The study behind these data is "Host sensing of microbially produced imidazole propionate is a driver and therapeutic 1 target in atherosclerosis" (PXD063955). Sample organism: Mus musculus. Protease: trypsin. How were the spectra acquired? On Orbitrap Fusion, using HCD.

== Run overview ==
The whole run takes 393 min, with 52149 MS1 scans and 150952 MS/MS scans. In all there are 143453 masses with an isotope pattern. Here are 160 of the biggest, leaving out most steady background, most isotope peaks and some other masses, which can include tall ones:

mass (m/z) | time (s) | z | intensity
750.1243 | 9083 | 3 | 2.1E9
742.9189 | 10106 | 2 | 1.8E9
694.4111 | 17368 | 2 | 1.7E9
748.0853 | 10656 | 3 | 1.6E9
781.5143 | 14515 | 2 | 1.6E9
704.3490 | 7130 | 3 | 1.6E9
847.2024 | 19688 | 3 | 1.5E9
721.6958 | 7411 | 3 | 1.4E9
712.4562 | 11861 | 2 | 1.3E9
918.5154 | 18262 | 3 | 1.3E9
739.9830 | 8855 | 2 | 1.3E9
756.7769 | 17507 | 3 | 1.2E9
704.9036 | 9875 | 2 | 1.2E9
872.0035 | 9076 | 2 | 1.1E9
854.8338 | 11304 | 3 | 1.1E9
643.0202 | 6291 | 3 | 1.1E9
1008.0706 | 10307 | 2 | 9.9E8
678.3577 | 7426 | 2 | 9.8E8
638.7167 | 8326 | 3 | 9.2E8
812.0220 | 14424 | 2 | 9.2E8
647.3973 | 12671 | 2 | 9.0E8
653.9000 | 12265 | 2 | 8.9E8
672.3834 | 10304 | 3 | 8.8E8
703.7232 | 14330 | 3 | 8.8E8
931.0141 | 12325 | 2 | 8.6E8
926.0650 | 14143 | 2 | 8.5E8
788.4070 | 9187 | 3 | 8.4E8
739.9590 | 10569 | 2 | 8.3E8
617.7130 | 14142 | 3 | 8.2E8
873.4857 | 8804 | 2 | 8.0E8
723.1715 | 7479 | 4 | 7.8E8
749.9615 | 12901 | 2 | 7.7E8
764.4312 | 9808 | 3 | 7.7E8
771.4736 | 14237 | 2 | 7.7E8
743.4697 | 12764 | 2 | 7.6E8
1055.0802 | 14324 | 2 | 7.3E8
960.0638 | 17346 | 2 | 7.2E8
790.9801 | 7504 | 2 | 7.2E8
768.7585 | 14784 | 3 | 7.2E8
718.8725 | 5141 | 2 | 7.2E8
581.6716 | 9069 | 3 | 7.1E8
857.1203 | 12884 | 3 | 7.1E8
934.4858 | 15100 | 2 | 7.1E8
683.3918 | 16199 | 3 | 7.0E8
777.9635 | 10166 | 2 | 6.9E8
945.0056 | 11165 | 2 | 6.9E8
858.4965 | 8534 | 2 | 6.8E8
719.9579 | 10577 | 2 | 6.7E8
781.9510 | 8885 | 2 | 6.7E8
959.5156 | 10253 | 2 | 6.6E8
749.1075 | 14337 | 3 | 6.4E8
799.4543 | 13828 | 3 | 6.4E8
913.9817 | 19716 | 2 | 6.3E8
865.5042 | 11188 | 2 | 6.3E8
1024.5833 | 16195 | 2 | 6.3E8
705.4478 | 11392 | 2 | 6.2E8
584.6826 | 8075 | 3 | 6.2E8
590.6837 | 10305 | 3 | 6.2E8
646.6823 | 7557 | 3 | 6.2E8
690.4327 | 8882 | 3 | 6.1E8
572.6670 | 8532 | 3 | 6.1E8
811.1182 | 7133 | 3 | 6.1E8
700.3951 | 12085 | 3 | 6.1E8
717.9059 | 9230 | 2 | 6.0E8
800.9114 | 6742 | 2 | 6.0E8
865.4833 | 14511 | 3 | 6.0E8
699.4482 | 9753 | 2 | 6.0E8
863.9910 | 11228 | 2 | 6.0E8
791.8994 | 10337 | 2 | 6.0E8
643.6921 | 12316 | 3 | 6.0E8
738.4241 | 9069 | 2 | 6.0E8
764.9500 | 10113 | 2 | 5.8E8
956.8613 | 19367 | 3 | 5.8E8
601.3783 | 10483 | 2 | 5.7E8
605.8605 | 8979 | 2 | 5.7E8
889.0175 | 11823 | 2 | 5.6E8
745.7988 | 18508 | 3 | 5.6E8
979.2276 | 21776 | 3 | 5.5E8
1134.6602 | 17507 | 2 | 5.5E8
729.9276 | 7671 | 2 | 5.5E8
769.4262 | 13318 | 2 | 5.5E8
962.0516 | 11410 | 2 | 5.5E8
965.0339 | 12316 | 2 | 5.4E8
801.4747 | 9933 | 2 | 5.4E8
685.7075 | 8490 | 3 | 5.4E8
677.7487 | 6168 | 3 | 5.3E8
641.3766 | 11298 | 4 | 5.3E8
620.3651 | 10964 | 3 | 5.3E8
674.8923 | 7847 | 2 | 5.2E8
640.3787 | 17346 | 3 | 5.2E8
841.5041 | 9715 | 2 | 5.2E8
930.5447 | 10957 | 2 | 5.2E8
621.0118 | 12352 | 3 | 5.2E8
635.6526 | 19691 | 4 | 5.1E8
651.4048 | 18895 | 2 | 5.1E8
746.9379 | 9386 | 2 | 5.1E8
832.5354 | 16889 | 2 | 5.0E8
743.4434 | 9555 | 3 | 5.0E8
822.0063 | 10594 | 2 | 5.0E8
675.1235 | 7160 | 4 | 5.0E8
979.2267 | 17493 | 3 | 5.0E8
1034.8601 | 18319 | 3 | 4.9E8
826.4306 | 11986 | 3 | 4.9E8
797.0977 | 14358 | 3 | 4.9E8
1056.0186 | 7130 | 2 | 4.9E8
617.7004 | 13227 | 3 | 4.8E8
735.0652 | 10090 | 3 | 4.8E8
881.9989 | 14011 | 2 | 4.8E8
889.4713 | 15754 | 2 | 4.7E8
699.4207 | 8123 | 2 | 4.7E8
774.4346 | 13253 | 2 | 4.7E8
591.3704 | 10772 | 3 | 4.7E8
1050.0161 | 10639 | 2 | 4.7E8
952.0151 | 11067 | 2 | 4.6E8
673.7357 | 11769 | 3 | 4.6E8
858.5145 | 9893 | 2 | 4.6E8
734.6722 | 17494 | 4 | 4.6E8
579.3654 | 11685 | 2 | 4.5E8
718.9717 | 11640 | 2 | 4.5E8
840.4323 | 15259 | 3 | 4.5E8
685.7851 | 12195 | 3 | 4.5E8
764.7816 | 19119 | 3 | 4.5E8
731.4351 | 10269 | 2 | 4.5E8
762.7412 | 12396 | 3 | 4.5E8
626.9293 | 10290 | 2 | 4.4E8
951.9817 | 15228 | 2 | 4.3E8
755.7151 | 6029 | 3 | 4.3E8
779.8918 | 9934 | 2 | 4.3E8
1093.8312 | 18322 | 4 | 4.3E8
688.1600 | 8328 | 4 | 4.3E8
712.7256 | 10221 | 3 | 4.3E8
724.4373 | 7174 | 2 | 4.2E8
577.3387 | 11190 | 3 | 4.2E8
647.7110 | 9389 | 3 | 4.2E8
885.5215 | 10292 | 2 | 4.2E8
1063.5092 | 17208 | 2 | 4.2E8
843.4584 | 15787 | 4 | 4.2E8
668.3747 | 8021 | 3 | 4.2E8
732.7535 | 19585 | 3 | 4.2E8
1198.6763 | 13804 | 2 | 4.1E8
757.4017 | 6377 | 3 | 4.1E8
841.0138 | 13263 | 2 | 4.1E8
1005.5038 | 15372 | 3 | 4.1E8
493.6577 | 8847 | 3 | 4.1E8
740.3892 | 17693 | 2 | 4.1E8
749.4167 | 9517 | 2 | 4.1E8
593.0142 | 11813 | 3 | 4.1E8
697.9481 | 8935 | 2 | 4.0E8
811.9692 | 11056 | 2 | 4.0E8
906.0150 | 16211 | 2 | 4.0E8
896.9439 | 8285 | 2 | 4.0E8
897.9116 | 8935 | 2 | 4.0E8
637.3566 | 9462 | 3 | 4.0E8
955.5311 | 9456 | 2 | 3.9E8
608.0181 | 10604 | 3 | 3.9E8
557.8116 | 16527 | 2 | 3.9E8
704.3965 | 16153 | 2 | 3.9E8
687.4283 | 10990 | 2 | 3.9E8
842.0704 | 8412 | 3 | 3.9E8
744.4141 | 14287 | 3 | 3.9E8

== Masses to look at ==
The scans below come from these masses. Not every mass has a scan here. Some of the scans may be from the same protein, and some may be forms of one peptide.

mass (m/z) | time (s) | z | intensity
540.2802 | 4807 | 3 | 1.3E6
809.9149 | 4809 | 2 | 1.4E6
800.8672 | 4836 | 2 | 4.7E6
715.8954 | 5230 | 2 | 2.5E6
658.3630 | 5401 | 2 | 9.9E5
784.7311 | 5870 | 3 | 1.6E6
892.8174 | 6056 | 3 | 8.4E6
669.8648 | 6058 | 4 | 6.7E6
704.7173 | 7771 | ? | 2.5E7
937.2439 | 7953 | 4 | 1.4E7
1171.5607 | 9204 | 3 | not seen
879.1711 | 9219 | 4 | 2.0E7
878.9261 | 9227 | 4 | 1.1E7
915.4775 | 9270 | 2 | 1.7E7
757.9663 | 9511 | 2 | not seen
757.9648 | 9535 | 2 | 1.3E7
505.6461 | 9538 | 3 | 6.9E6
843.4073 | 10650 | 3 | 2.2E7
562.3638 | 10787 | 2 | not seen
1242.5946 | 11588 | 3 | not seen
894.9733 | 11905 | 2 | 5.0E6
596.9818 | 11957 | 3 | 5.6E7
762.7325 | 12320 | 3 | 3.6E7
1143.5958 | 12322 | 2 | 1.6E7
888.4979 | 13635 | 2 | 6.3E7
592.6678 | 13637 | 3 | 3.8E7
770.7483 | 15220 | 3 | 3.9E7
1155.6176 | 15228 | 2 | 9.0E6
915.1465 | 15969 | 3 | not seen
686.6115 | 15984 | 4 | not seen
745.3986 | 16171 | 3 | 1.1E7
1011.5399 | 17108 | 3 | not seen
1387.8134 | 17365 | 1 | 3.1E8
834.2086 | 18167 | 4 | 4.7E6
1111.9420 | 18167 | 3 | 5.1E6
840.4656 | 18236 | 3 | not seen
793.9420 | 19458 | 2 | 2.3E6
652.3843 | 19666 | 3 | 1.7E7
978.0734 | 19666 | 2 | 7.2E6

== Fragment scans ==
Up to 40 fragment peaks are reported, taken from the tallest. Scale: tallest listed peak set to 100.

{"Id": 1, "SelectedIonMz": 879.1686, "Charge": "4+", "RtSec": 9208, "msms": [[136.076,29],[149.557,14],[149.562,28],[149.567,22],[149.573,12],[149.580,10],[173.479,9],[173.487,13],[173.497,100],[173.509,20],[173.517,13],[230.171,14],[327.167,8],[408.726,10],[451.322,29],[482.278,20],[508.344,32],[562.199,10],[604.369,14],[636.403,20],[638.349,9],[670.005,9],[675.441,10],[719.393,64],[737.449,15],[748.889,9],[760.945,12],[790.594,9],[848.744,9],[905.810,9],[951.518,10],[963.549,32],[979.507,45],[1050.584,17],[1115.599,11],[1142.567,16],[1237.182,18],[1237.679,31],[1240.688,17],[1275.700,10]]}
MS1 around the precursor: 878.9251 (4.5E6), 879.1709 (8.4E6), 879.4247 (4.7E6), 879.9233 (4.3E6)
Sequences that fit:
- (+304.21)-LGEDPYYTEN(+0.98)GGGQGYSSGPGASPETQGK(+304.21) at M+1 (prob. 85%)
Annotation:
136.076 → imm(Y)
451.322 → y1
482.278 → y6++
508.344 → y2
604.369 → b3
636.403 → y3
638.349 → y10++
719.393 → b4
737.449 → y4
951.518 → a6
963.549 → y6
979.507 → b6
1050.584 → y7
1142.567 → b7
1275.700 → y10

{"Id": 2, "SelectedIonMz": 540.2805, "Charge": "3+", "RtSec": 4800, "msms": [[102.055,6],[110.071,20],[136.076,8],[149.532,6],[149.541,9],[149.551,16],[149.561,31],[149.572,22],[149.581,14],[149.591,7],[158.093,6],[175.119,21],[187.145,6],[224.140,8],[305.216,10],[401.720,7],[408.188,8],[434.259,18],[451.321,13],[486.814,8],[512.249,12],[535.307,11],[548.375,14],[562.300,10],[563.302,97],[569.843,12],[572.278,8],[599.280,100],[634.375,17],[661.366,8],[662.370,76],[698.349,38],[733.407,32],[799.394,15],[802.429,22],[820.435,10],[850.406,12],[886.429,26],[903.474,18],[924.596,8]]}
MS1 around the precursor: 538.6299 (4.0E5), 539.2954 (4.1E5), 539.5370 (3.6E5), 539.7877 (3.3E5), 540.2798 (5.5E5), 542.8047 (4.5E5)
Sequences that fit:
- (+304.21)-EEVASTVSSSYR (prob. 99%)
Annotation:
102.055 → imm(E)
136.076 → imm(Y)
158.093 → y1-NH3
175.119 → y1
305.216 → cleaved tag
408.188 → y3-NH3
434.259 → b1
512.249 → y4
535.307 → a2
563.302 → b2
599.280 → y5
634.375 → a3
662.370 → b3
698.349 → y6
733.407 → b4
799.394 → y7
802.429 → b5-H2O
820.435 → b5
886.429 → y8
903.474 → b6-H2O

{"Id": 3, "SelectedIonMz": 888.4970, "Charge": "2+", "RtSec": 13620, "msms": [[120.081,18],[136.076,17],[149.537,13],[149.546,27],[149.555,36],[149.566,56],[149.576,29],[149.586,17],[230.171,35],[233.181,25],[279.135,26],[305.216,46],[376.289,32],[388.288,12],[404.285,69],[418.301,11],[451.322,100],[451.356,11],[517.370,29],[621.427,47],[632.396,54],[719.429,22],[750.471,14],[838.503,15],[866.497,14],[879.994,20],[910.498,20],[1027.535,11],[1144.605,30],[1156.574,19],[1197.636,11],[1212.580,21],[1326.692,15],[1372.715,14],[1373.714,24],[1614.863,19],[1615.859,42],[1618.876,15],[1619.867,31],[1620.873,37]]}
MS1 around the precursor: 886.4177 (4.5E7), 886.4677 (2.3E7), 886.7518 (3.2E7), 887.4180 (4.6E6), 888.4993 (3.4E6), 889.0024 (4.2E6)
Sequences that fit:
- (+304.21)-VLDSFC(+57.02)EGLK(+304.21) (prob. 99%)
Annotation:
120.081 → imm(F)
305.216 → cleaved tag
376.289 → a1
404.285 → b1
451.322 → y1
517.370 → b2
621.427 → y3
632.396 → b3
719.429 → b4
750.471 → y4
838.503 → a5
866.497 → b5
879.994 → p-NH3++
910.498 → y5
1144.605 → y7
1372.715 → y9

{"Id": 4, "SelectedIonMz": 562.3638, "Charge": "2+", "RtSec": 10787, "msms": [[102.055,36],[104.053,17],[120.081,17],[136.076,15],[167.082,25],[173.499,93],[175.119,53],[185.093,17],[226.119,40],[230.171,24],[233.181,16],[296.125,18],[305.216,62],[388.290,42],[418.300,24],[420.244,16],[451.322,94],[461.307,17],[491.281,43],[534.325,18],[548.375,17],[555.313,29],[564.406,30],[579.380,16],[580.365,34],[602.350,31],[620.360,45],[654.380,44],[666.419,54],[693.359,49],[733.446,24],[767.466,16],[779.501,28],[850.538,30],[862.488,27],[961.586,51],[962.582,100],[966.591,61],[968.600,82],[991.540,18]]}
Sequences that fit:
- (+304.21)-TLFLAVR (prob. 90%)
Annotation:
120.081 → imm(F)
175.119 → y1
305.216 → cleaved tag
666.419 → b3
779.501 → b4
850.538 → b5

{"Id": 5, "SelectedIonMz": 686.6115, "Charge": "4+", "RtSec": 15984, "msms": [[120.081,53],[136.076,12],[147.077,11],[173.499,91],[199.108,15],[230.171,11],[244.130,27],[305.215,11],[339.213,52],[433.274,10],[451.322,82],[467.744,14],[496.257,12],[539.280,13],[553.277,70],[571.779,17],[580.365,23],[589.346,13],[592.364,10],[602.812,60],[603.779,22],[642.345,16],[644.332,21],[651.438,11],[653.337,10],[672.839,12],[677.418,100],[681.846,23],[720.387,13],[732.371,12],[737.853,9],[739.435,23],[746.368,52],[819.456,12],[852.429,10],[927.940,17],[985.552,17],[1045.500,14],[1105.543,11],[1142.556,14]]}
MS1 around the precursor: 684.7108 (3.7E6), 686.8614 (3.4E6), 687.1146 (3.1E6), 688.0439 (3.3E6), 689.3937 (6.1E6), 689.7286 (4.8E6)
Sequences that fit:
- (+304.21)-FHMVDGNVTGEFTDLVPEK(+304.21) (prob. 99%)
Annotation:
120.081 → imm(F)
305.215 → cleaved tag
339.213 → y3++
451.322 → y1
467.744 → b5++
496.257 → b6++
553.277 → b7++
580.365 → y2
589.346 → b2
602.812 → b8++
644.332 → b9-H2O++
653.337 → b9++
672.839 → b10-H2O++
677.418 → y3
681.846 → b10++
720.387 → b3
737.853 → b11-NH3++
746.368 → b11++
819.456 → b4
927.940 → b14++
1105.543 → b7

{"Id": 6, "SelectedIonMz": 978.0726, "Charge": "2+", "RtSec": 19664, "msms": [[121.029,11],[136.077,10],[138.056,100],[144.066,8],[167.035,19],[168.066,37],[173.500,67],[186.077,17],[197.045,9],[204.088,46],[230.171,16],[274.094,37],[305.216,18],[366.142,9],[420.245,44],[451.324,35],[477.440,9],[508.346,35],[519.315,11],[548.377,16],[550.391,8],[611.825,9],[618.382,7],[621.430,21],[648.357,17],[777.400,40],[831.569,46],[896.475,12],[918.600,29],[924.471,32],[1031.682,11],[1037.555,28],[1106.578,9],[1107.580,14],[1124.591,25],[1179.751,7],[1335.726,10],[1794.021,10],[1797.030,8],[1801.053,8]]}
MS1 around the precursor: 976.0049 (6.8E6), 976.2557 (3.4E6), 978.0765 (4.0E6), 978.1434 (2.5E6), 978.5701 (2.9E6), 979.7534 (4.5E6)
Sequences that fit:
- (+304.21)-DVEEFLSPLLGK(+304.21) (prob. 99%)
Annotation:
305.216 → cleaved tag
420.245 → b1
451.324 → y1
508.346 → y2
519.315 → b2
621.430 → y3
648.357 → b3
777.400 → b4
831.569 → y5
896.475 → a5
918.600 → y6
924.471 → b5
1031.682 → y7
1037.555 → b6
1106.578 → b7-H2O
1124.591 → b7

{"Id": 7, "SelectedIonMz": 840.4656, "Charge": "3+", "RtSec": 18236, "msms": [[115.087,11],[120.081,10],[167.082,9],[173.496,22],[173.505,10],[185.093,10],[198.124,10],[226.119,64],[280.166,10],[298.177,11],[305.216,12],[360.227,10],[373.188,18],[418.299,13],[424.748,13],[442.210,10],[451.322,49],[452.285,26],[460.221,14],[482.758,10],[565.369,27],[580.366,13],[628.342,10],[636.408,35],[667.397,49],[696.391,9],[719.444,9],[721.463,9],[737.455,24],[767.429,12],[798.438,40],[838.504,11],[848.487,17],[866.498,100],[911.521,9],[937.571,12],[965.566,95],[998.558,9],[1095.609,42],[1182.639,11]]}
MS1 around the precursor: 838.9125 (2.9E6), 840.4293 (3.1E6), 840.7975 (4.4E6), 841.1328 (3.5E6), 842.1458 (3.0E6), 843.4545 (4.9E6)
Sequences that fit:
- (+304.21)-FLATEVPQFSPSLMSEK(+304.21) (prob. 99%)
Annotation:
120.081 → imm(F)
167.082 → internal SP-H2O
185.093 → internal SP
198.124 → internal PQ-CO
226.119 → internal PQ
280.166 → internal PSL-H2O
298.177 → internal PSL
305.216 → cleaved tag
373.188 → internal PQF
451.322 → y1
452.285 → b1
460.221 → internal PQFS
565.369 → b2
580.366 → y2
636.408 → b3
667.397 → y3
719.444 → b4-H2O
737.455 → b4
798.438 → y4
838.504 → a5
848.487 → b5-H2O
866.498 → b5
911.521 → y5
937.571 → a6
965.566 → b6
998.558 → y6
1095.609 → y7
1182.639 → y8

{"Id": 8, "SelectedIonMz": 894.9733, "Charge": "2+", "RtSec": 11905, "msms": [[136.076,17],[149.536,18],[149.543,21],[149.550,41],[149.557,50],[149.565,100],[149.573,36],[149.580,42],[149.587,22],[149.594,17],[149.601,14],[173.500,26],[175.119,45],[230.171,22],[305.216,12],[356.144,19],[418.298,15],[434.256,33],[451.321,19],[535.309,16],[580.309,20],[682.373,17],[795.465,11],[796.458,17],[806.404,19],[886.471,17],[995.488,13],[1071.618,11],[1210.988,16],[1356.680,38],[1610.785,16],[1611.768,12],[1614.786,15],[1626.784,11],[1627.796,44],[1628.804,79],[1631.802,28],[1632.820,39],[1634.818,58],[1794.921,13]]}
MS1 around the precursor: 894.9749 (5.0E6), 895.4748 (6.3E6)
Sequences that fit:
- (+304.21)-ETFLTSPEELYR (prob. 99%)
Annotation:
136.076 → imm(Y)
175.119 → y1
305.216 → cleaved tag
434.256 → b1
535.309 → b2
580.309 → y4
682.373 → b3
795.465 → b4
806.404 → y6

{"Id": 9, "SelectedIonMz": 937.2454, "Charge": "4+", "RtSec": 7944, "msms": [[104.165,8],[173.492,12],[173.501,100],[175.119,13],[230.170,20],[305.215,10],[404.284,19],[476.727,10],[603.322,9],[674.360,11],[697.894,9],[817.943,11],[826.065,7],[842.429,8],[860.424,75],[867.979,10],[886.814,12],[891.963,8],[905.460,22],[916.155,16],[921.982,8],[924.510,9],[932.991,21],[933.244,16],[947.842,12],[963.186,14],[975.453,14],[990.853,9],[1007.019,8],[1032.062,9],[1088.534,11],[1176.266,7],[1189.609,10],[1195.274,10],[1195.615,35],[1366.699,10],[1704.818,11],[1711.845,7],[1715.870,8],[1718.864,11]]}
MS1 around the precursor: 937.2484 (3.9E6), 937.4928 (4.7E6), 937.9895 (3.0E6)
Sequences that fit:
- (+304.21)-VENEEGK(+304.21)C(+57.02)EVTEVNK(+304.21)LDGEASINNR (prob. 99%)
Annotation:
175.119 → y1
305.215 → cleaved tag
404.284 → b1
603.322 → y5
674.360 → y6
697.894 → b7++
817.943 → y12++
842.429 → b9++
860.424 → y8
886.814 → b15+++
891.963 → b10++
905.460 → b5
924.510 → b16+++
932.991 → p-NH3++++
933.244 → p-NH3++++ 13C
947.842 → y20+++
975.453 → y9
990.853 → y21+++
1007.019 → b12++
1032.062 → y16++
1088.534 → y10

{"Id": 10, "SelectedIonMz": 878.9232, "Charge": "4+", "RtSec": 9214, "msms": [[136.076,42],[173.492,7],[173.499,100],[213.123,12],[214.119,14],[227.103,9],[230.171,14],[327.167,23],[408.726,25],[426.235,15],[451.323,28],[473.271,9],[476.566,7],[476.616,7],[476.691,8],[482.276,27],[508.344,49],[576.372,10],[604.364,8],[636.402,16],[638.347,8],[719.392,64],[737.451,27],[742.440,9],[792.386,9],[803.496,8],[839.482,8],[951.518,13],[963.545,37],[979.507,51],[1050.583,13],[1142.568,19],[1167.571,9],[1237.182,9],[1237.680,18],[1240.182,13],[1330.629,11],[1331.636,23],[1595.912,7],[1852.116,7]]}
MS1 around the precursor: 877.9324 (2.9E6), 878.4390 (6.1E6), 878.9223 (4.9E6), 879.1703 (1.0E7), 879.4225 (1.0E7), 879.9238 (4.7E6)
Sequences that fit:
- (+304.21)-LGEDPYYTEN(+0.98)GGGQGYSSGPGASPETQGK(+304.21) (prob. 65%)
- (+304.21)-LGEDPYYTENGGGQGYSSGPGASPETQGK(+304.21) at M+1 (prob. 20%)
Deamidation and a 13C precursor both add about 1 Da.
Annotation for the leading candidate:
136.076 → imm(Y)
227.103 → internal PE
451.323 → y1
473.271 → y6-H2O++
482.276 → y6++
508.344 → y2
576.372 → a3
604.364 → b3
636.402 → y3
638.347 → y10++
719.392 → b4
737.451 → y4
951.518 → a6
963.545 → y6
979.507 → b6
1050.583 → y7
1142.568 → b7

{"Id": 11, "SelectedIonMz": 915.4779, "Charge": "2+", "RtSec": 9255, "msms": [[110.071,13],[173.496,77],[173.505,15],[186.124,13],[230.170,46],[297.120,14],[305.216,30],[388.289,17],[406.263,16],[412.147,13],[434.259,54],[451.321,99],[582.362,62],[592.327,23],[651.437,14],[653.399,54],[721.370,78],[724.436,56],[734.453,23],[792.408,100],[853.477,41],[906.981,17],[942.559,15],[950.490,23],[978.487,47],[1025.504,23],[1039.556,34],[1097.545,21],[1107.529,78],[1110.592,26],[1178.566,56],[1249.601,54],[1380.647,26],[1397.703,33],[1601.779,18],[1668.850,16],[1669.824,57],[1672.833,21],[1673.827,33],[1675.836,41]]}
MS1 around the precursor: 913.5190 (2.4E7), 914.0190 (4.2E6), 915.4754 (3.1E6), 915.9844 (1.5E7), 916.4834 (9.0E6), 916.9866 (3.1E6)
Sequences that fit: no confident match
Part of the spectrum fits: (+304.21)-EGTEAWEAAMK(+304.21), 2+, precursor 915.98. Ions: y1 451.321, y2 582.362, b3 592.327, y3 653.399, b4 721.370, y4 724.436, b5 792.408, y5 853.477, b6 978.487, y6 1039.556, b7 1107.529, y7 1110.592, b8 1178.566, b9 1249.601, b10 1380.647, y10 1397.703

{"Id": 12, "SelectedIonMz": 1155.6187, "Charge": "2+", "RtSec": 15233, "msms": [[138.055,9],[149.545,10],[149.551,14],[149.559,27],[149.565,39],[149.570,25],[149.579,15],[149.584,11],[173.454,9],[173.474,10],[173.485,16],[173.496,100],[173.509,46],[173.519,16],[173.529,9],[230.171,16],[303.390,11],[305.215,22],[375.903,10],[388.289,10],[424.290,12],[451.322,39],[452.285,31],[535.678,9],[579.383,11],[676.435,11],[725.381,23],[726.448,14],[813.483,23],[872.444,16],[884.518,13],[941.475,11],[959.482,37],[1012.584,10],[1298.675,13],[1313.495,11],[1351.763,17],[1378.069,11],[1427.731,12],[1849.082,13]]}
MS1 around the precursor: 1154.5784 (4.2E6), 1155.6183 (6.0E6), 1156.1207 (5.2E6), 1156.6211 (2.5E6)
Sequences that fit:
- (+304.21)-FGSEFSPELQASFQK(+304.21) (prob. 99%)
Annotation:
305.215 → cleaved tag
424.290 → a1
451.322 → y1
452.285 → b1
579.383 → y2
725.381 → b4
726.448 → y3
813.483 → y4
872.444 → b5
884.518 → y5
941.475 → b6-H2O
959.482 → b6
1012.584 → y6
1298.675 → b9
1351.763 → y9

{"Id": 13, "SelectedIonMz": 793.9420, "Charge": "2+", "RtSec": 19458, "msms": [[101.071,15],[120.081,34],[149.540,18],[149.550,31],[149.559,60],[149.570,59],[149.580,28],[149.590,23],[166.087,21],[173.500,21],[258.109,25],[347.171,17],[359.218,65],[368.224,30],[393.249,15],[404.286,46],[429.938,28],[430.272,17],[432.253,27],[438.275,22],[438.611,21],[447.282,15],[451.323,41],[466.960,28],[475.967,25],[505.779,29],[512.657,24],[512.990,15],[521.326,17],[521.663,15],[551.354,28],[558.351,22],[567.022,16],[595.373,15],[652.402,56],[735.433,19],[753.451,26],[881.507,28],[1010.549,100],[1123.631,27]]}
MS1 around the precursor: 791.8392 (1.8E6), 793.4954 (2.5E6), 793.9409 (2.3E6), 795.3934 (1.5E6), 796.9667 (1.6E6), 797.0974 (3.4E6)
Sequences that fit:
- (+304.21)-VFTTQELVQAF (prob. 99%)
Annotation:
101.071 → imm(Q)
120.081 → imm(F)
166.087 → y1
347.171 → y3-H2O
404.286 → b1
551.354 → b2
652.402 → b3
735.433 → b4-H2O
753.451 → b4
881.507 → b5
1010.549 → b6
1123.631 → b7

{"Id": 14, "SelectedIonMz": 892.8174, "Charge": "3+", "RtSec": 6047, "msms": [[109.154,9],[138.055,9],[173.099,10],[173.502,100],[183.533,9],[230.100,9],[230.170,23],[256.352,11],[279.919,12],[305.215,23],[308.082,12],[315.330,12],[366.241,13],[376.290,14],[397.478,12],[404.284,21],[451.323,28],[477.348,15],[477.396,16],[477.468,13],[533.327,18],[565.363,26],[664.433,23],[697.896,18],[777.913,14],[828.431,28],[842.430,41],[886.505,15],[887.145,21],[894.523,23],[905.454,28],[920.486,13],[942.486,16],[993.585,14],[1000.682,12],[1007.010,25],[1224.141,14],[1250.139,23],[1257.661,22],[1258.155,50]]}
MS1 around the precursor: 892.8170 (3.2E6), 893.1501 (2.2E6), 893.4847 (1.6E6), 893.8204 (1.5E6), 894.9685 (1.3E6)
Against scan 9, this peptide measures about 1069.52 Da lighter. The peaks in common include that scan's b1, b5, b7++, b9++ and b12++.
Sequences that fit:
- (+304.21)-VENEEGK(+304.21)C(+57.02)EVTEVNK(+304.21) (prob. 99%)
Annotation:
305.215 → cleaved tag
376.290 → a1
404.284 → b1
451.323 → y1
533.327 → b2
565.363 → y2
664.433 → y3
697.896 → b7++
777.913 → b8++
842.430 → b9++
886.505 → y10++
887.145 → p-NH3+++
894.523 → y5
905.454 → b5
942.486 → b11++
993.585 → y6
1007.010 → b12++

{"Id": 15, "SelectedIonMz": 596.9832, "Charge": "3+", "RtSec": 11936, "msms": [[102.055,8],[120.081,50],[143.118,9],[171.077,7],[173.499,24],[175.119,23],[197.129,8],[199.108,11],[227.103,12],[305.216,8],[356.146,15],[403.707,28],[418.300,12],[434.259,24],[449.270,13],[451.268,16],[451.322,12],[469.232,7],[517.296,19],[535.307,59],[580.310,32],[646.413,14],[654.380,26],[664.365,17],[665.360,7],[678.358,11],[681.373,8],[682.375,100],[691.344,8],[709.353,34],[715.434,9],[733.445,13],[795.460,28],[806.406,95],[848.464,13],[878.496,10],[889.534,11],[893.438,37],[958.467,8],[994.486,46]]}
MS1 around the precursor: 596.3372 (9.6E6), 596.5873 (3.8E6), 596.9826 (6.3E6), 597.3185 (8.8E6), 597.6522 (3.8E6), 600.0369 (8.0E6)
The same neutral mass as scan 8, at another charge. The peaks in common include that scan's b1, b2, b3, b4, y1, y4 and y6.
Sequences that fit:
- (+304.21)-ETFLTSPEELYR (prob. 99%)
Annotation:
102.055 → imm(E)
120.081 → imm(F)
175.119 → y1
199.108 → internal PE-CO
227.103 → internal PE
305.216 → cleaved tag
356.146 → internal PEE
403.707 → y6++
434.259 → b1
451.268 → y3
469.232 → internal PEEL
517.296 → b2-H2O
535.307 → b2
580.310 → y4
654.380 → a3
664.365 → b3-H2O
682.375 → b3
691.344 → y5-H2O
709.353 → y5
795.460 → b4
806.406 → y6
878.496 → b5-H2O
893.438 → y7
994.486 → y8

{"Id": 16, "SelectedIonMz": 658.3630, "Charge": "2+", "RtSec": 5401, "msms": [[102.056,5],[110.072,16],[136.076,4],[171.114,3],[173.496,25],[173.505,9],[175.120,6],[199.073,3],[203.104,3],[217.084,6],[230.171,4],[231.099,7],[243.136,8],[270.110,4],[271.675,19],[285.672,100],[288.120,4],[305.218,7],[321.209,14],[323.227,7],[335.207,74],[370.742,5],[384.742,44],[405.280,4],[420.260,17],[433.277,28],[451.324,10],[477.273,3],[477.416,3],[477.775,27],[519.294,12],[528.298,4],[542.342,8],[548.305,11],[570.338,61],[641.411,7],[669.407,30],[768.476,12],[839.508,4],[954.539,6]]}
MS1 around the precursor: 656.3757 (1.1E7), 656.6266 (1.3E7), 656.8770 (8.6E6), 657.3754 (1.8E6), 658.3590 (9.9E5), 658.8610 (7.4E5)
Sequences that fit:
- (+304.21)-QHVVADTEL (prob. 99%)
Annotation:
102.056 → imm(E)
110.072 → imm(H)
171.114 → internal VA
199.073 → internal DT-H2O
203.104 → internal TE-CO
217.084 → internal DT
231.099 → internal TE
243.136 → y2-H2O
270.110 → internal ADT-H2O
288.120 → internal ADT
305.218 → cleaved tag
384.742 → b4++
405.280 → a1
420.260 → b5++
433.277 → b1
477.775 → b6++
519.294 → b7-H2O++
528.298 → b7++
542.342 → a2
570.338 → b2
641.411 → a3
669.407 → b3
768.476 → b4
839.508 → b5
954.539 → b6

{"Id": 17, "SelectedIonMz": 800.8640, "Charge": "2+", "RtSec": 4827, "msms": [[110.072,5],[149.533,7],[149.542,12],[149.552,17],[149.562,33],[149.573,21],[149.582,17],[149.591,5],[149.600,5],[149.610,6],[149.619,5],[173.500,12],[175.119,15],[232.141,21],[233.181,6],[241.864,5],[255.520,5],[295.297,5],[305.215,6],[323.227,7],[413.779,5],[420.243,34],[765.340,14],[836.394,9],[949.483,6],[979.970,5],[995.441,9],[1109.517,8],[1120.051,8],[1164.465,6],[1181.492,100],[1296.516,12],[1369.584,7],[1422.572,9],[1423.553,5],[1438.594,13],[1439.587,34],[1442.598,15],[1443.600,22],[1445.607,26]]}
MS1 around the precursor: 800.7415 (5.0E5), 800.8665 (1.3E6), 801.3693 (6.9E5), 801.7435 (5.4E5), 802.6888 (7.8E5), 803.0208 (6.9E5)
Sequences that fit:
- (+304.21)-N(+0.98)GETELC(+57.02)MEGR (prob. 99%)
Annotation:
175.119 → y1
232.141 → y2
305.215 → cleaved tag
420.243 → b1
765.340 → y6
836.394 → b5
949.483 → b6
995.441 → y8
1109.517 → b7
1164.465 → y10-NH3
1181.492 → y10
1369.584 → b9

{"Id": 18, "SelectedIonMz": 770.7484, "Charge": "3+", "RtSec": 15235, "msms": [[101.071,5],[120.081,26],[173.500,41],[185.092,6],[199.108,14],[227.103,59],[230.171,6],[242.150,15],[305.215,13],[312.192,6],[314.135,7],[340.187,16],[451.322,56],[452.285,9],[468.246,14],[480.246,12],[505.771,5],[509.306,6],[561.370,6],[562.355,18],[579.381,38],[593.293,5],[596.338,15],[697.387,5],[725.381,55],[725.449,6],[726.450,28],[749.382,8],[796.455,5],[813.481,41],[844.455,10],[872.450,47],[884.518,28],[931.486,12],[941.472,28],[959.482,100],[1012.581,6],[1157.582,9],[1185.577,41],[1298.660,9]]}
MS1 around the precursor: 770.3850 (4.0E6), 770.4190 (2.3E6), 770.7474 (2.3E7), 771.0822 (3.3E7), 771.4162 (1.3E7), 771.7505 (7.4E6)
The same neutral mass as scan 12, at another charge and at about the same time. Recurring here: that scan's b6, b9, y1, y2, y3, y4, y5 and y6.
Sequences that fit:
- (+304.21)-FGSEFSPELQASFQK(+304.21) (prob. 99%)
Annotation:
101.071 → imm(Q)
120.081 → imm(F)
185.092 → internal SP
199.108 → internal PE-CO
227.103 → internal PE
242.150 → internal LQ
305.215 → cleaved tag
314.135 → internal SPE
340.187 → internal PEL
451.322 → y1
452.285 → b1
468.246 → internal PELQ
509.306 → b2
561.370 → y2-H2O
562.355 → y2-NH3
579.381 → y2
596.338 → b3
697.387 → a4
725.381 → b4
726.450 → y3
796.455 → y4-NH3
813.481 → y4
844.455 → a5
872.450 → b5
884.518 → y5
931.486 → a6
941.472 → b6-H2O
959.482 → b6
1012.581 → y6
1157.582 → a8
1185.577 → b8
1298.660 → b9

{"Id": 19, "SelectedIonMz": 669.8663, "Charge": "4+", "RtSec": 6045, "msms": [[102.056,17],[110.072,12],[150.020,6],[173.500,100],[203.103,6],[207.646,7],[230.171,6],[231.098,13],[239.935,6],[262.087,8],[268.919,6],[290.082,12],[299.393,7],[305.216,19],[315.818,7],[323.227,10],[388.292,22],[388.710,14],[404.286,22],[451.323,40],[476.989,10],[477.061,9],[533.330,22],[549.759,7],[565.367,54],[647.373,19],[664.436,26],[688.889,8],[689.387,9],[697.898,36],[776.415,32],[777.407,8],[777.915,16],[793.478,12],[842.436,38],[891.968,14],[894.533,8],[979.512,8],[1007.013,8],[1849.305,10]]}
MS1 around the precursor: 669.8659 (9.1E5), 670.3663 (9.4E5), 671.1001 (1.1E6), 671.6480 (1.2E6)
The same neutral mass as scan 14, at another charge and at about the same time. Shared peaks include that scan's b7++, b8++, b9++, b12++, y1, y2, y3 and y5.
Sequences that fit:
- (+304.21)-VENEEGK(+304.21)C(+57.02)EVTEVNK(+304.21) (prob. 99%)
Annotation:
102.056 → imm(E)
203.103 → internal TE-CO
231.098 → internal TE
262.087 → internal C(+57.02)E-CO
290.082 → internal C(+57.02)E
305.216 → cleaved tag
404.286 → b1
451.323 → y1
533.330 → b2
565.367 → y2
647.373 → b3
664.436 → y3
688.889 → b7-H2O++
689.387 → b7-NH3++
697.898 → b7++
776.415 → b4
777.915 → b8++
793.478 → y4
842.436 → b9++
891.968 → b10++
894.533 → y5
1007.013 → b12++

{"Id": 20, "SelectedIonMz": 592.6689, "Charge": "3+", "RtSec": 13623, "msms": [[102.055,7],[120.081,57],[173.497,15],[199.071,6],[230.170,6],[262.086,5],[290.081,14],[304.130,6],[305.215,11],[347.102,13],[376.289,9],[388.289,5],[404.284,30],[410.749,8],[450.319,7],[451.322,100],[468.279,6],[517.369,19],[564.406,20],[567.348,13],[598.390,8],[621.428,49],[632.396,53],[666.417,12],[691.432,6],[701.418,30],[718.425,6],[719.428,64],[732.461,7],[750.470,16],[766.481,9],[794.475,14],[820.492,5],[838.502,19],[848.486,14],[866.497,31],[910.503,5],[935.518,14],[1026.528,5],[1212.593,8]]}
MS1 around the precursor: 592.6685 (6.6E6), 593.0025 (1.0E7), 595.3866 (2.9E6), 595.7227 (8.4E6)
Same neutral mass as scan 3, at another charge and at about the same time. Shared peaks include scan 3's b2, b3, b4, b5, y1, y3, y4 and y5.
Sequences that fit:
- (+304.21)-VLDSFC(+57.02)EGLK(+304.21) (prob. 99%)
Annotation:
102.055 → imm(E)
120.081 → imm(F)
262.086 → internal C(+57.02)E-CO
290.081 → internal C(+57.02)E
305.215 → cleaved tag
347.102 → internal C(+57.02)EG
376.289 → a1
404.284 → b1
451.322 → y1
517.369 → b2
564.406 → y2
621.428 → y3
632.396 → b3
691.432 → a4
701.418 → b4-H2O
719.428 → b4
732.461 → y4-H2O
750.470 → y4
838.502 → a5
848.486 → b5-H2O
866.497 → b5
910.503 → y5
1026.528 → b6
1212.593 → b8

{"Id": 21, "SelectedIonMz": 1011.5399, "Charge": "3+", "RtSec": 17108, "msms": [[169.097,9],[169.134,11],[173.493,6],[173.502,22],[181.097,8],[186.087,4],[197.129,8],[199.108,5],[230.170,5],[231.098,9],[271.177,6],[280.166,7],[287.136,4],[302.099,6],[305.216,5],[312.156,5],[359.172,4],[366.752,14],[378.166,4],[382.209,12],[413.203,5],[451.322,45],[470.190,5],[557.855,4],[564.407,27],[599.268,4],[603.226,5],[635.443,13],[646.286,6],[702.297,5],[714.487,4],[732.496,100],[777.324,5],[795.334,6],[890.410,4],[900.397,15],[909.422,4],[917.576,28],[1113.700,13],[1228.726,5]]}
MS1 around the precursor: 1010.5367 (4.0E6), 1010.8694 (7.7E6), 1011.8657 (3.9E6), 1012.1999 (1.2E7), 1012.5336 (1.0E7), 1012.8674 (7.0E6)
Sequences that fit:
- TEFTQGMILPTVNGESVDPVGQPALK(+304.21) (prob. 90%)
Annotation:
169.097 → internal PA
169.134 → internal PV-CO
181.097 → internal PT-H2O
186.087 → internal QG
197.129 → internal PV
199.108 → internal PT
231.098 → b2
287.136 → internal TQG
305.216 → cleaved tag
312.156 → internal VDP
366.752 → y4++
378.166 → b3
382.209 → internal PVGQ
451.322 → y1
564.407 → y2
635.443 → y3
646.286 → b6-H2O
714.487 → y4-H2O
732.496 → y4
777.324 → b7-H2O
795.334 → b7
890.410 → b8-H2O
917.576 → y6
1113.700 → y8
1228.726 → y9

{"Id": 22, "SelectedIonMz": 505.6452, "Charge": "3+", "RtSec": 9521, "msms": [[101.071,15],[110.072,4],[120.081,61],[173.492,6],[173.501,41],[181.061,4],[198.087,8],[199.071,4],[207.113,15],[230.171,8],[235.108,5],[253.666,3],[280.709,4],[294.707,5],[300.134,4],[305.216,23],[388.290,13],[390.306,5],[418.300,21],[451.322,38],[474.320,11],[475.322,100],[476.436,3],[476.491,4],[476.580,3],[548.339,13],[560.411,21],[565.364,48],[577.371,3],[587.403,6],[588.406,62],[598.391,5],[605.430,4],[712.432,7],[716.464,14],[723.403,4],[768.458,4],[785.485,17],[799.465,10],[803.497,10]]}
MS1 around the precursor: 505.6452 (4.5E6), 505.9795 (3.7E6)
Sequences that fit:
- (+304.21)-LGIQSFNK(+304.21) (prob. 99%)
Annotation:
101.071 → imm(Q)
120.081 → imm(F)
207.113 → internal SF-CO
235.108 → internal SF
305.216 → cleaved tag
390.306 → a1
418.300 → b1
451.322 → y1
475.322 → b2
548.339 → y2-NH3
560.411 → a3
565.364 → y2
588.406 → b3
712.432 → y3
716.464 → b4
785.485 → b5-H2O
799.465 → y4
803.497 → b5

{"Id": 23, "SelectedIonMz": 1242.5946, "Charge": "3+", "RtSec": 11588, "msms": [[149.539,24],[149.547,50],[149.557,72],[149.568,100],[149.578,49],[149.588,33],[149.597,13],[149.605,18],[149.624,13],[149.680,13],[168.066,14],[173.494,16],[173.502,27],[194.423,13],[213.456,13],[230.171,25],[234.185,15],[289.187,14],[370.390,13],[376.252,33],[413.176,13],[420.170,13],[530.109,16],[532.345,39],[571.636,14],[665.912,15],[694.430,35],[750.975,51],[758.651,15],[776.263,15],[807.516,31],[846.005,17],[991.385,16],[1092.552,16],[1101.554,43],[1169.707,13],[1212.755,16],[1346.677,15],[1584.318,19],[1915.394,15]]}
Sequences that fit:
- (+304.21)-AAPSK(+304.21)PGLGLLPDYDDEEEEEEEGGGEER (prob. 90%)
Annotation:
376.252 → b1
532.345 → b5++
665.912 → b8++
694.430 → b9++
750.975 → b10++
807.516 → b11++
991.385 → y9

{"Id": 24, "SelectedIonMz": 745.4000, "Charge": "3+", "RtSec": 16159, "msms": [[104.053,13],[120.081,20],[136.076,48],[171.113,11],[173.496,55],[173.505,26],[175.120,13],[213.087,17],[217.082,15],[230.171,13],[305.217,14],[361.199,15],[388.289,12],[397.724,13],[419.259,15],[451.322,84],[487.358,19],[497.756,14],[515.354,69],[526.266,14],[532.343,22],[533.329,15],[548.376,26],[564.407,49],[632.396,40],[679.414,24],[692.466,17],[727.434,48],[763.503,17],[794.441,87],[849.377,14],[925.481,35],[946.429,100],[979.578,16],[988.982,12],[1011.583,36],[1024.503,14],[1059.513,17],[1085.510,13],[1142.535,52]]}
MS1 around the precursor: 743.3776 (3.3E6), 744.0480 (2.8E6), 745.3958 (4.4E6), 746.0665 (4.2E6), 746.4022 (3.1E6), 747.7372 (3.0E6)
Sequences that fit:
- (+304.21)-NLFDMC(+57.02)GISEAQLK(+304.21) (prob. 99%)
Annotation:
104.053 → imm(M)
120.081 → imm(F)
171.113 → internal GI
217.082 → internal SE
305.217 → cleaved tag
419.259 → b1
451.322 → y1
532.343 → b2
564.407 → y2
679.414 → b3
692.466 → y3
763.503 → y4
794.441 → b4
925.481 → b5
979.578 → y6
1085.510 → b6
1142.535 → b7

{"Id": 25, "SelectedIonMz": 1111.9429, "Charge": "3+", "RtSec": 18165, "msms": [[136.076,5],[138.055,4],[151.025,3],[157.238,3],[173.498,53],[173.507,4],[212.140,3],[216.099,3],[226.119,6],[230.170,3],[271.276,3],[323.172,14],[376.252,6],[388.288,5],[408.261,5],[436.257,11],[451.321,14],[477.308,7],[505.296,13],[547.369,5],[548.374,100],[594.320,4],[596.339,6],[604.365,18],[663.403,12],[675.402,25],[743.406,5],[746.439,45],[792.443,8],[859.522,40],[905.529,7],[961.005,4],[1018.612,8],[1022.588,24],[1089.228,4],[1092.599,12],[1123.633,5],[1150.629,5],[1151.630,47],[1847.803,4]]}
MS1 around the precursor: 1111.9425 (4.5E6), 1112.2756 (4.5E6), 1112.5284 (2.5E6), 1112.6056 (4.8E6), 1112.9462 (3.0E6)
Sequences that fit:
- (+304.21)-AEVAAIYEPPQIGTQNSLELLEDPK(+304.21) (prob. 99%)
Annotation:
136.076 → imm(Y)
226.119 → internal PQ
323.172 → internal PPQ
376.252 → b1
436.257 → internal PPQI
451.321 → y1
505.296 → b2
548.374 → y2
604.365 → b3
663.403 → y3
675.402 → b4
746.439 → b5
792.443 → y4
859.522 → b6
905.529 → y5
1018.612 → y6
1022.588 → b7
1123.633 → a8
1151.630 → b8

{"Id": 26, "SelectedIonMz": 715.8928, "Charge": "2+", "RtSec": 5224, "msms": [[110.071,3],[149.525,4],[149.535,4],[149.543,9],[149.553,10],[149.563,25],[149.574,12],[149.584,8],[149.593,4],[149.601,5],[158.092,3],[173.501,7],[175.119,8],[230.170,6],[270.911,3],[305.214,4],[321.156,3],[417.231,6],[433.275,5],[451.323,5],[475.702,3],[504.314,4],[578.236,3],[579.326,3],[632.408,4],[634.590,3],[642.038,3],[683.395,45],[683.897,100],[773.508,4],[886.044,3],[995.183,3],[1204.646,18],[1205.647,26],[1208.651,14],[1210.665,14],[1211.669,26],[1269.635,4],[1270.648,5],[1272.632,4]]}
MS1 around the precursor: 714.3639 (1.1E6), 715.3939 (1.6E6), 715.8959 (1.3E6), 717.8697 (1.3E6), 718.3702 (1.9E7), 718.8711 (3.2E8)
Sequences that fit: unassigned

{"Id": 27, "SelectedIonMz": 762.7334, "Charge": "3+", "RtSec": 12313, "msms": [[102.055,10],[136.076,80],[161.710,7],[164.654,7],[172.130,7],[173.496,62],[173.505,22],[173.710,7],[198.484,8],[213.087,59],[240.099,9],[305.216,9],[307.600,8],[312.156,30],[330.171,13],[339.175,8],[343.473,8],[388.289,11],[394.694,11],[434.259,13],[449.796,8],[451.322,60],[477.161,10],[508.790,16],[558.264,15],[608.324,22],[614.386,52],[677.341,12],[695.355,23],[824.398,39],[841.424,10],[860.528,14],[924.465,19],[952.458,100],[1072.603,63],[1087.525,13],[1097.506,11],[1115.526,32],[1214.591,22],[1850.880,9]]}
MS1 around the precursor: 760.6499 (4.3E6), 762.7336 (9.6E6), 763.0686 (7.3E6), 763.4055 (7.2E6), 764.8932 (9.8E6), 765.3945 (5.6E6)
Sequences that fit:
- (+304.21)-ESSSEQYVPDVFYK(+304.21) (prob. 99%)
Annotation:
102.055 → imm(E)
136.076 → imm(Y)
213.087 → internal PD
305.216 → cleaved tag
312.156 → internal VPD
434.259 → b1
451.322 → y1
608.324 → b3
614.386 → y2
677.341 → b4-H2O
695.355 → b4
824.398 → b5
860.528 → y4
924.465 → a6
952.458 → b6
1072.603 → y6
1087.525 → a7
1097.506 → b7-H2O
1115.526 → b7
1214.591 → b8

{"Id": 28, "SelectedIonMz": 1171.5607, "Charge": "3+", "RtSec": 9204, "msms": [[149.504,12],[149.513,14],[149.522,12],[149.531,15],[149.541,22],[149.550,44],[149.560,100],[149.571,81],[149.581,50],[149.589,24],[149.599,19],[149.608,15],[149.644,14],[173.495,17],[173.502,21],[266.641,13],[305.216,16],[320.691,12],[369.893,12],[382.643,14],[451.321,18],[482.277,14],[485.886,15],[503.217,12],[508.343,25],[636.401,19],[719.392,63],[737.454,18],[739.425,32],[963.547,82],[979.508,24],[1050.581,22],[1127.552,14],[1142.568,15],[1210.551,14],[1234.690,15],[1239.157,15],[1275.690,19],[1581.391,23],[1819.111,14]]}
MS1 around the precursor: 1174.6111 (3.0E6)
Sequences that fit:
- (+304.21)-LGEDPYYTEN(+0.98)GGGQGYSSGPGASPETQGK(+304.21) (prob. 75%)
- (+304.21)-LGEDPYYTENGGGQGYSSGPGASPETQGK(+304.21) at M+1 (prob. 10%)
Deamidation and a 13C precursor both add about 1 Da.
Annotation for the leading candidate:
305.216 → cleaved tag
451.321 → y1
482.277 → y6++
508.343 → y2
636.401 → y3
719.392 → b4
737.454 → y4
963.547 → y6
979.508 → b6
1050.581 → y7
1142.568 → b7
1275.690 → y10

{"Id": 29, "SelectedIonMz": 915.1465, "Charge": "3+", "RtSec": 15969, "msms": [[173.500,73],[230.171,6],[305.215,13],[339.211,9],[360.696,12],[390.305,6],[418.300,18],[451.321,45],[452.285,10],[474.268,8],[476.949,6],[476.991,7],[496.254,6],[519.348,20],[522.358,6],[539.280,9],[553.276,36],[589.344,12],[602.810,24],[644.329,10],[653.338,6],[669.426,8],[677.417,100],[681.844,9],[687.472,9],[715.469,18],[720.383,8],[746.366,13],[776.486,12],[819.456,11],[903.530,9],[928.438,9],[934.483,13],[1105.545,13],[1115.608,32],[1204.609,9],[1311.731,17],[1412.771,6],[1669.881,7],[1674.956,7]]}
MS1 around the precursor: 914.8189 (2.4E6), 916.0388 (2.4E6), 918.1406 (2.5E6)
Same neutral mass as scan 5, at another charge and at about the same time. The peaks in common include scan 5's b7++, b8++, b9++, b10++, b11++, y1, y3 and y3++.
Sequences that fit:
- (+304.21)-FHMVDGNVTGEFTDLVPEK(+304.21) (prob. 99%)
Annotation:
305.215 → cleaved tag
339.211 → y3++
360.696 → b3++
451.321 → y1
452.285 → b1
496.254 → b6++
553.276 → b7++
589.344 → b2
602.810 → b8++
644.329 → b9-H2O++
653.338 → b9++
677.417 → y3
681.844 → b10++
720.383 → b3
746.366 → b11++
776.486 → y4
819.456 → b4
934.483 → b5
1105.545 → b7
1204.609 → b8
Probably mixed in: (+304.21)-LTPVPDSFFAK(+304.21), 2+, precursor 915.54. Ions: b2 519.348, y2 522.358, y3 669.426, b4 715.469, y5 903.530, y7 1115.608, y9 1311.731, y10 1412.771

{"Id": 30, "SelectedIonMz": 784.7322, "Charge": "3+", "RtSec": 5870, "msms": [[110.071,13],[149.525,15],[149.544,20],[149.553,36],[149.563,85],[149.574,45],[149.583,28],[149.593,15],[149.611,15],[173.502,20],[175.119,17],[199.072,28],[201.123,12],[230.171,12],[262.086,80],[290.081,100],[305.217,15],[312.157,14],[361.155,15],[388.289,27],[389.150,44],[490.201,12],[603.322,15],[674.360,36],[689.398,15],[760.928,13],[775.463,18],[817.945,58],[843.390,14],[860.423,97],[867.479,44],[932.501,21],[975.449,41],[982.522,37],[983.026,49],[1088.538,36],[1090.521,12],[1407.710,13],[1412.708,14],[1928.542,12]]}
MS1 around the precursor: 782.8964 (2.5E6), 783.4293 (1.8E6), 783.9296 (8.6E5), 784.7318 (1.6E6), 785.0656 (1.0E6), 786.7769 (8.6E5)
Relative to scan 9, the neutral mass is about 1393.78 Da lighter. Recurring here: that scan's y1, y5, y6, y8, y9, y10 and y12++.
Sequences that fit:
- C(+57.02)EVTEVNK(+304.21)LDGEASINNR (prob. 99%)
Annotation:
175.119 → y1
201.123 → internal VT
262.086 → a2
290.081 → b2
305.217 → cleaved tag
361.155 → a3
389.150 → b3
490.201 → b4
603.322 → y5
674.360 → y6
760.928 → y11++
775.463 → internal EVNK(+304.21)
817.945 → y12++
843.390 → y8-NH3
860.423 → y8
867.479 → y13++
975.449 → y9
982.522 → y15++
983.026 → y15++ 13C
1088.538 → y10

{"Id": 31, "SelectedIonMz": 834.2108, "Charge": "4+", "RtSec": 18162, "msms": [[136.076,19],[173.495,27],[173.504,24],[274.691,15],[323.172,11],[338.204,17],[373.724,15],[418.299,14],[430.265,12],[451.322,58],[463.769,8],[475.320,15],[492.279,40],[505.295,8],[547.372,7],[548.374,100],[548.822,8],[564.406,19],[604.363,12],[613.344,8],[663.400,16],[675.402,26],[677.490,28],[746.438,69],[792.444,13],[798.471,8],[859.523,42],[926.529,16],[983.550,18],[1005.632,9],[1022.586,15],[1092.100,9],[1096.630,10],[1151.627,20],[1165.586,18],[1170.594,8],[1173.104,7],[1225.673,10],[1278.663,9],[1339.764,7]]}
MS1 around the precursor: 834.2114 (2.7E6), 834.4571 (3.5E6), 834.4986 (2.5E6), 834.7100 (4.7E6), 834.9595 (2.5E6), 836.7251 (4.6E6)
Same neutral mass as scan 25, at another charge and at about the same time. The peaks in common include scan 25's b5, b6, b7, b8, y1, y2, y3 and y4.
Sequences that fit:
- (+304.21)-AEVAAIYEPPQIGTQNSLELLEDPK(+304.21) (prob. 90%)
Annotation:
136.076 → imm(Y)
274.691 → y2++
323.172 → internal PPQ
451.322 → y1
505.295 → b2
548.374 → y2
604.363 → b3
663.400 → y3
675.402 → b4
746.438 → b5
792.444 → y4
859.523 → b6
1022.586 → b7
1092.100 → y17++
1151.627 → b8

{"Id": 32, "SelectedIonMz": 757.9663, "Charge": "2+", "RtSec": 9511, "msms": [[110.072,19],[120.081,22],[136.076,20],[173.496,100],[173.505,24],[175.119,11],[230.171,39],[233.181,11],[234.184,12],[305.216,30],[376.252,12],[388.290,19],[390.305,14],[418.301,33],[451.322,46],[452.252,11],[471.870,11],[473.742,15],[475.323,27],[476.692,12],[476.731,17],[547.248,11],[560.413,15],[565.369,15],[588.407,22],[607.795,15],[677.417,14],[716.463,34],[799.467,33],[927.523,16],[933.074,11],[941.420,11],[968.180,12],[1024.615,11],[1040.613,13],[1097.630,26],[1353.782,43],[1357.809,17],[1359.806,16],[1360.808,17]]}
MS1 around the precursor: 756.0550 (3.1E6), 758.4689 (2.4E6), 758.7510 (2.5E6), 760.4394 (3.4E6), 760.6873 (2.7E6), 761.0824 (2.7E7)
The same neutral mass as scan 22, in a different charge state and at about the same time. The peaks in common include scan 22's b1, b2, b3, b4, y1, y2 and y4.
Sequences that fit:
- (+304.21)-LGIQSFNK(+304.21) (prob. 99%)
Annotation:
120.081 → imm(F)
305.216 → cleaved tag
390.305 → a1
418.301 → b1
451.322 → y1
475.323 → b2
560.413 → a3
565.369 → y2
588.407 → b3
716.463 → b4
799.467 → y4
927.523 → y5
1040.613 → y6
1097.630 → y7

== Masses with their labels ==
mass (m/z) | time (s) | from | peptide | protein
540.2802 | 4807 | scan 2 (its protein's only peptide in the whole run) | (+304.21)-EEVASTVSSSYR | Map6 (rests on one peptide)
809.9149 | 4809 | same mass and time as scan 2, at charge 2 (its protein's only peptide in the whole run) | (+304.21)-EEVASTVSSSYR | Map6 (rests on one peptide)
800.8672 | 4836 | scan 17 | (+304.21)-N(+0.98)GETELC(+57.02)MEGR | Ahsa1
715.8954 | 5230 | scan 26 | not assigned | -
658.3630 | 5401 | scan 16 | (+304.21)-QHVVADTEL | Cd34
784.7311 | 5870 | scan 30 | C(+57.02)EVTEVNK(+304.21)LDGEASINNR | Ahsa1
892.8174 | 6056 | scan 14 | (+304.21)-VENEEGK(+304.21)C(+57.02)EVTEVNK(+304.21) | Ahsa1
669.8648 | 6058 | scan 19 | (+304.21)-VENEEGK(+304.21)C(+57.02)EVTEVNK(+304.21) | Ahsa1
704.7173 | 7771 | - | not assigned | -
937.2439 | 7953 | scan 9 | (+304.21)-VENEEGK(+304.21)C(+57.02)EVTEVNK(+304.21)LDGEASINNR | Ahsa1
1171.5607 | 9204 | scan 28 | (+304.21)-LGEDPYYTEN(+0.98)GGGQGYSSGPGASPETQGK(+304.21) (uncertain) | Cd34
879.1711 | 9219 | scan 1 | (+304.21)-LGEDPYYTEN(+0.98)GGGQGYSSGPGASPETQGK(+304.21) at M+1 | Cd34
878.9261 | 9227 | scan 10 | (+304.21)-LGEDPYYTEN(+0.98)GGGQGYSSGPGASPETQGK(+304.21) (uncertain) | Cd34
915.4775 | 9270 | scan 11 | not assigned | -
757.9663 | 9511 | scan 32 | (+304.21)-LGIQSFNK(+304.21) | Cd34
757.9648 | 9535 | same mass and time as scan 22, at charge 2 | (+304.21)-LGIQSFNK(+304.21) | Cd34
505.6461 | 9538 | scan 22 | (+304.21)-LGIQSFNK(+304.21) | Cd34
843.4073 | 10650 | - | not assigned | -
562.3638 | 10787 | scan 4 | (+304.21)-TLFLAVR | Ahsa1
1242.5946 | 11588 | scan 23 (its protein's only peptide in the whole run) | (+304.21)-AAPSK(+304.21)PGLGLLPDYDDEEEEEEEGGGEER | Znf830 (rests on one peptide)
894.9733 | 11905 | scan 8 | (+304.21)-ETFLTSPEELYR | Ahsa1
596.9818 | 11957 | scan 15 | (+304.21)-ETFLTSPEELYR | Ahsa1
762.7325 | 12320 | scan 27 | (+304.21)-ESSSEQYVPDVFYK(+304.21) | Nploc4
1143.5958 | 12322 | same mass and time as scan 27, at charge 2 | (+304.21)-ESSSEQYVPDVFYK(+304.21) | Nploc4
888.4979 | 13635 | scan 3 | (+304.21)-VLDSFC(+57.02)EGLK(+304.21) | Hemoglobin fetal subunit beta (P02081) of Bos taurus (or a close relative), a contaminant
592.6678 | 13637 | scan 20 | (+304.21)-VLDSFC(+57.02)EGLK(+304.21) | Hemoglobin fetal subunit beta (P02081) of Bos taurus (or a close relative), a contaminant
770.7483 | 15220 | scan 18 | (+304.21)-FGSEFSPELQASFQK(+304.21) | Hemoglobin fetal subunit beta (P02081) of Bos taurus (or a close relative), a contaminant
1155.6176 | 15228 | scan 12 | (+304.21)-FGSEFSPELQASFQK(+304.21) | Hemoglobin fetal subunit beta (P02081) of Bos taurus (or a close relative), a contaminant
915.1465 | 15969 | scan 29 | (+304.21)-FHMVDGNVTGEFTDLVPEK(+304.21) | Ahsa1
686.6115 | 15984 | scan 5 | (+304.21)-FHMVDGNVTGEFTDLVPEK(+304.21) | Ahsa1
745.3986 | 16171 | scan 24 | (+304.21)-NLFDMC(+57.02)GISEAQLK(+304.21) | Wasl
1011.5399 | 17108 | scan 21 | TEFTQGMILPTVNGESVDPVGQPALK(+304.21) | Ahsa1
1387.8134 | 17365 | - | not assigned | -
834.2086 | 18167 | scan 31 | (+304.21)-AEVAAIYEPPQIGTQNSLELLEDPK(+304.21) | Nploc4
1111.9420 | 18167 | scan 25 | (+304.21)-AEVAAIYEPPQIGTQNSLELLEDPK(+304.21) | Nploc4
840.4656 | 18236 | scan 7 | (+304.21)-FLATEVPQFSPSLMSEK(+304.21) | Cnnm4
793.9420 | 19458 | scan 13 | (+304.21)-VFTTQELVQAF | Ahsa1
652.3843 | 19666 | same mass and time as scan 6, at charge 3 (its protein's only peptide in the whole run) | (+304.21)-DVEEFLSPLLGK(+304.21) | Mrpl49 (rests on one peptide)
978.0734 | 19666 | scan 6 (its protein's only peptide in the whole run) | (+304.21)-DVEEFLSPLLGK(+304.21) | Mrpl49 (rests on one peptide)

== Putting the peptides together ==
- Scans 1, 10, 16, 22, 28 and 32: 3 peptides of Hematopoietic progenitor cell antigen CD34 (Cd34, Q64314). These scans cover residues 267-274, 321-349 and 374-382 of its 382 residues.
- Scans 3, 12, 18 and 20: 2 peptides of Hemoglobin fetal subunit beta (P02081, Bos taurus), a common contaminant. These scans cover residues 66-75 and 117-131 of its 145 residues.
- Scans 4, 5, 8, 9, 13, 14, 15, 17, 19, 21, 29 and 30: 9 peptides of Activator of 90 kDa heat shock protein ATPase homolog 1 (Ahsa1, Q8BK64). These scans cover residues 42-73, 157-182, 213-235, 250-268 and 295-305 of its 338 residues.
- Scans 25, 27 and 31: 2 peptides of Nuclear protein localization protein 4 homolog (Nploc4, P60670). These scans cover residues 268-292 and 414-427 of its 608 residues.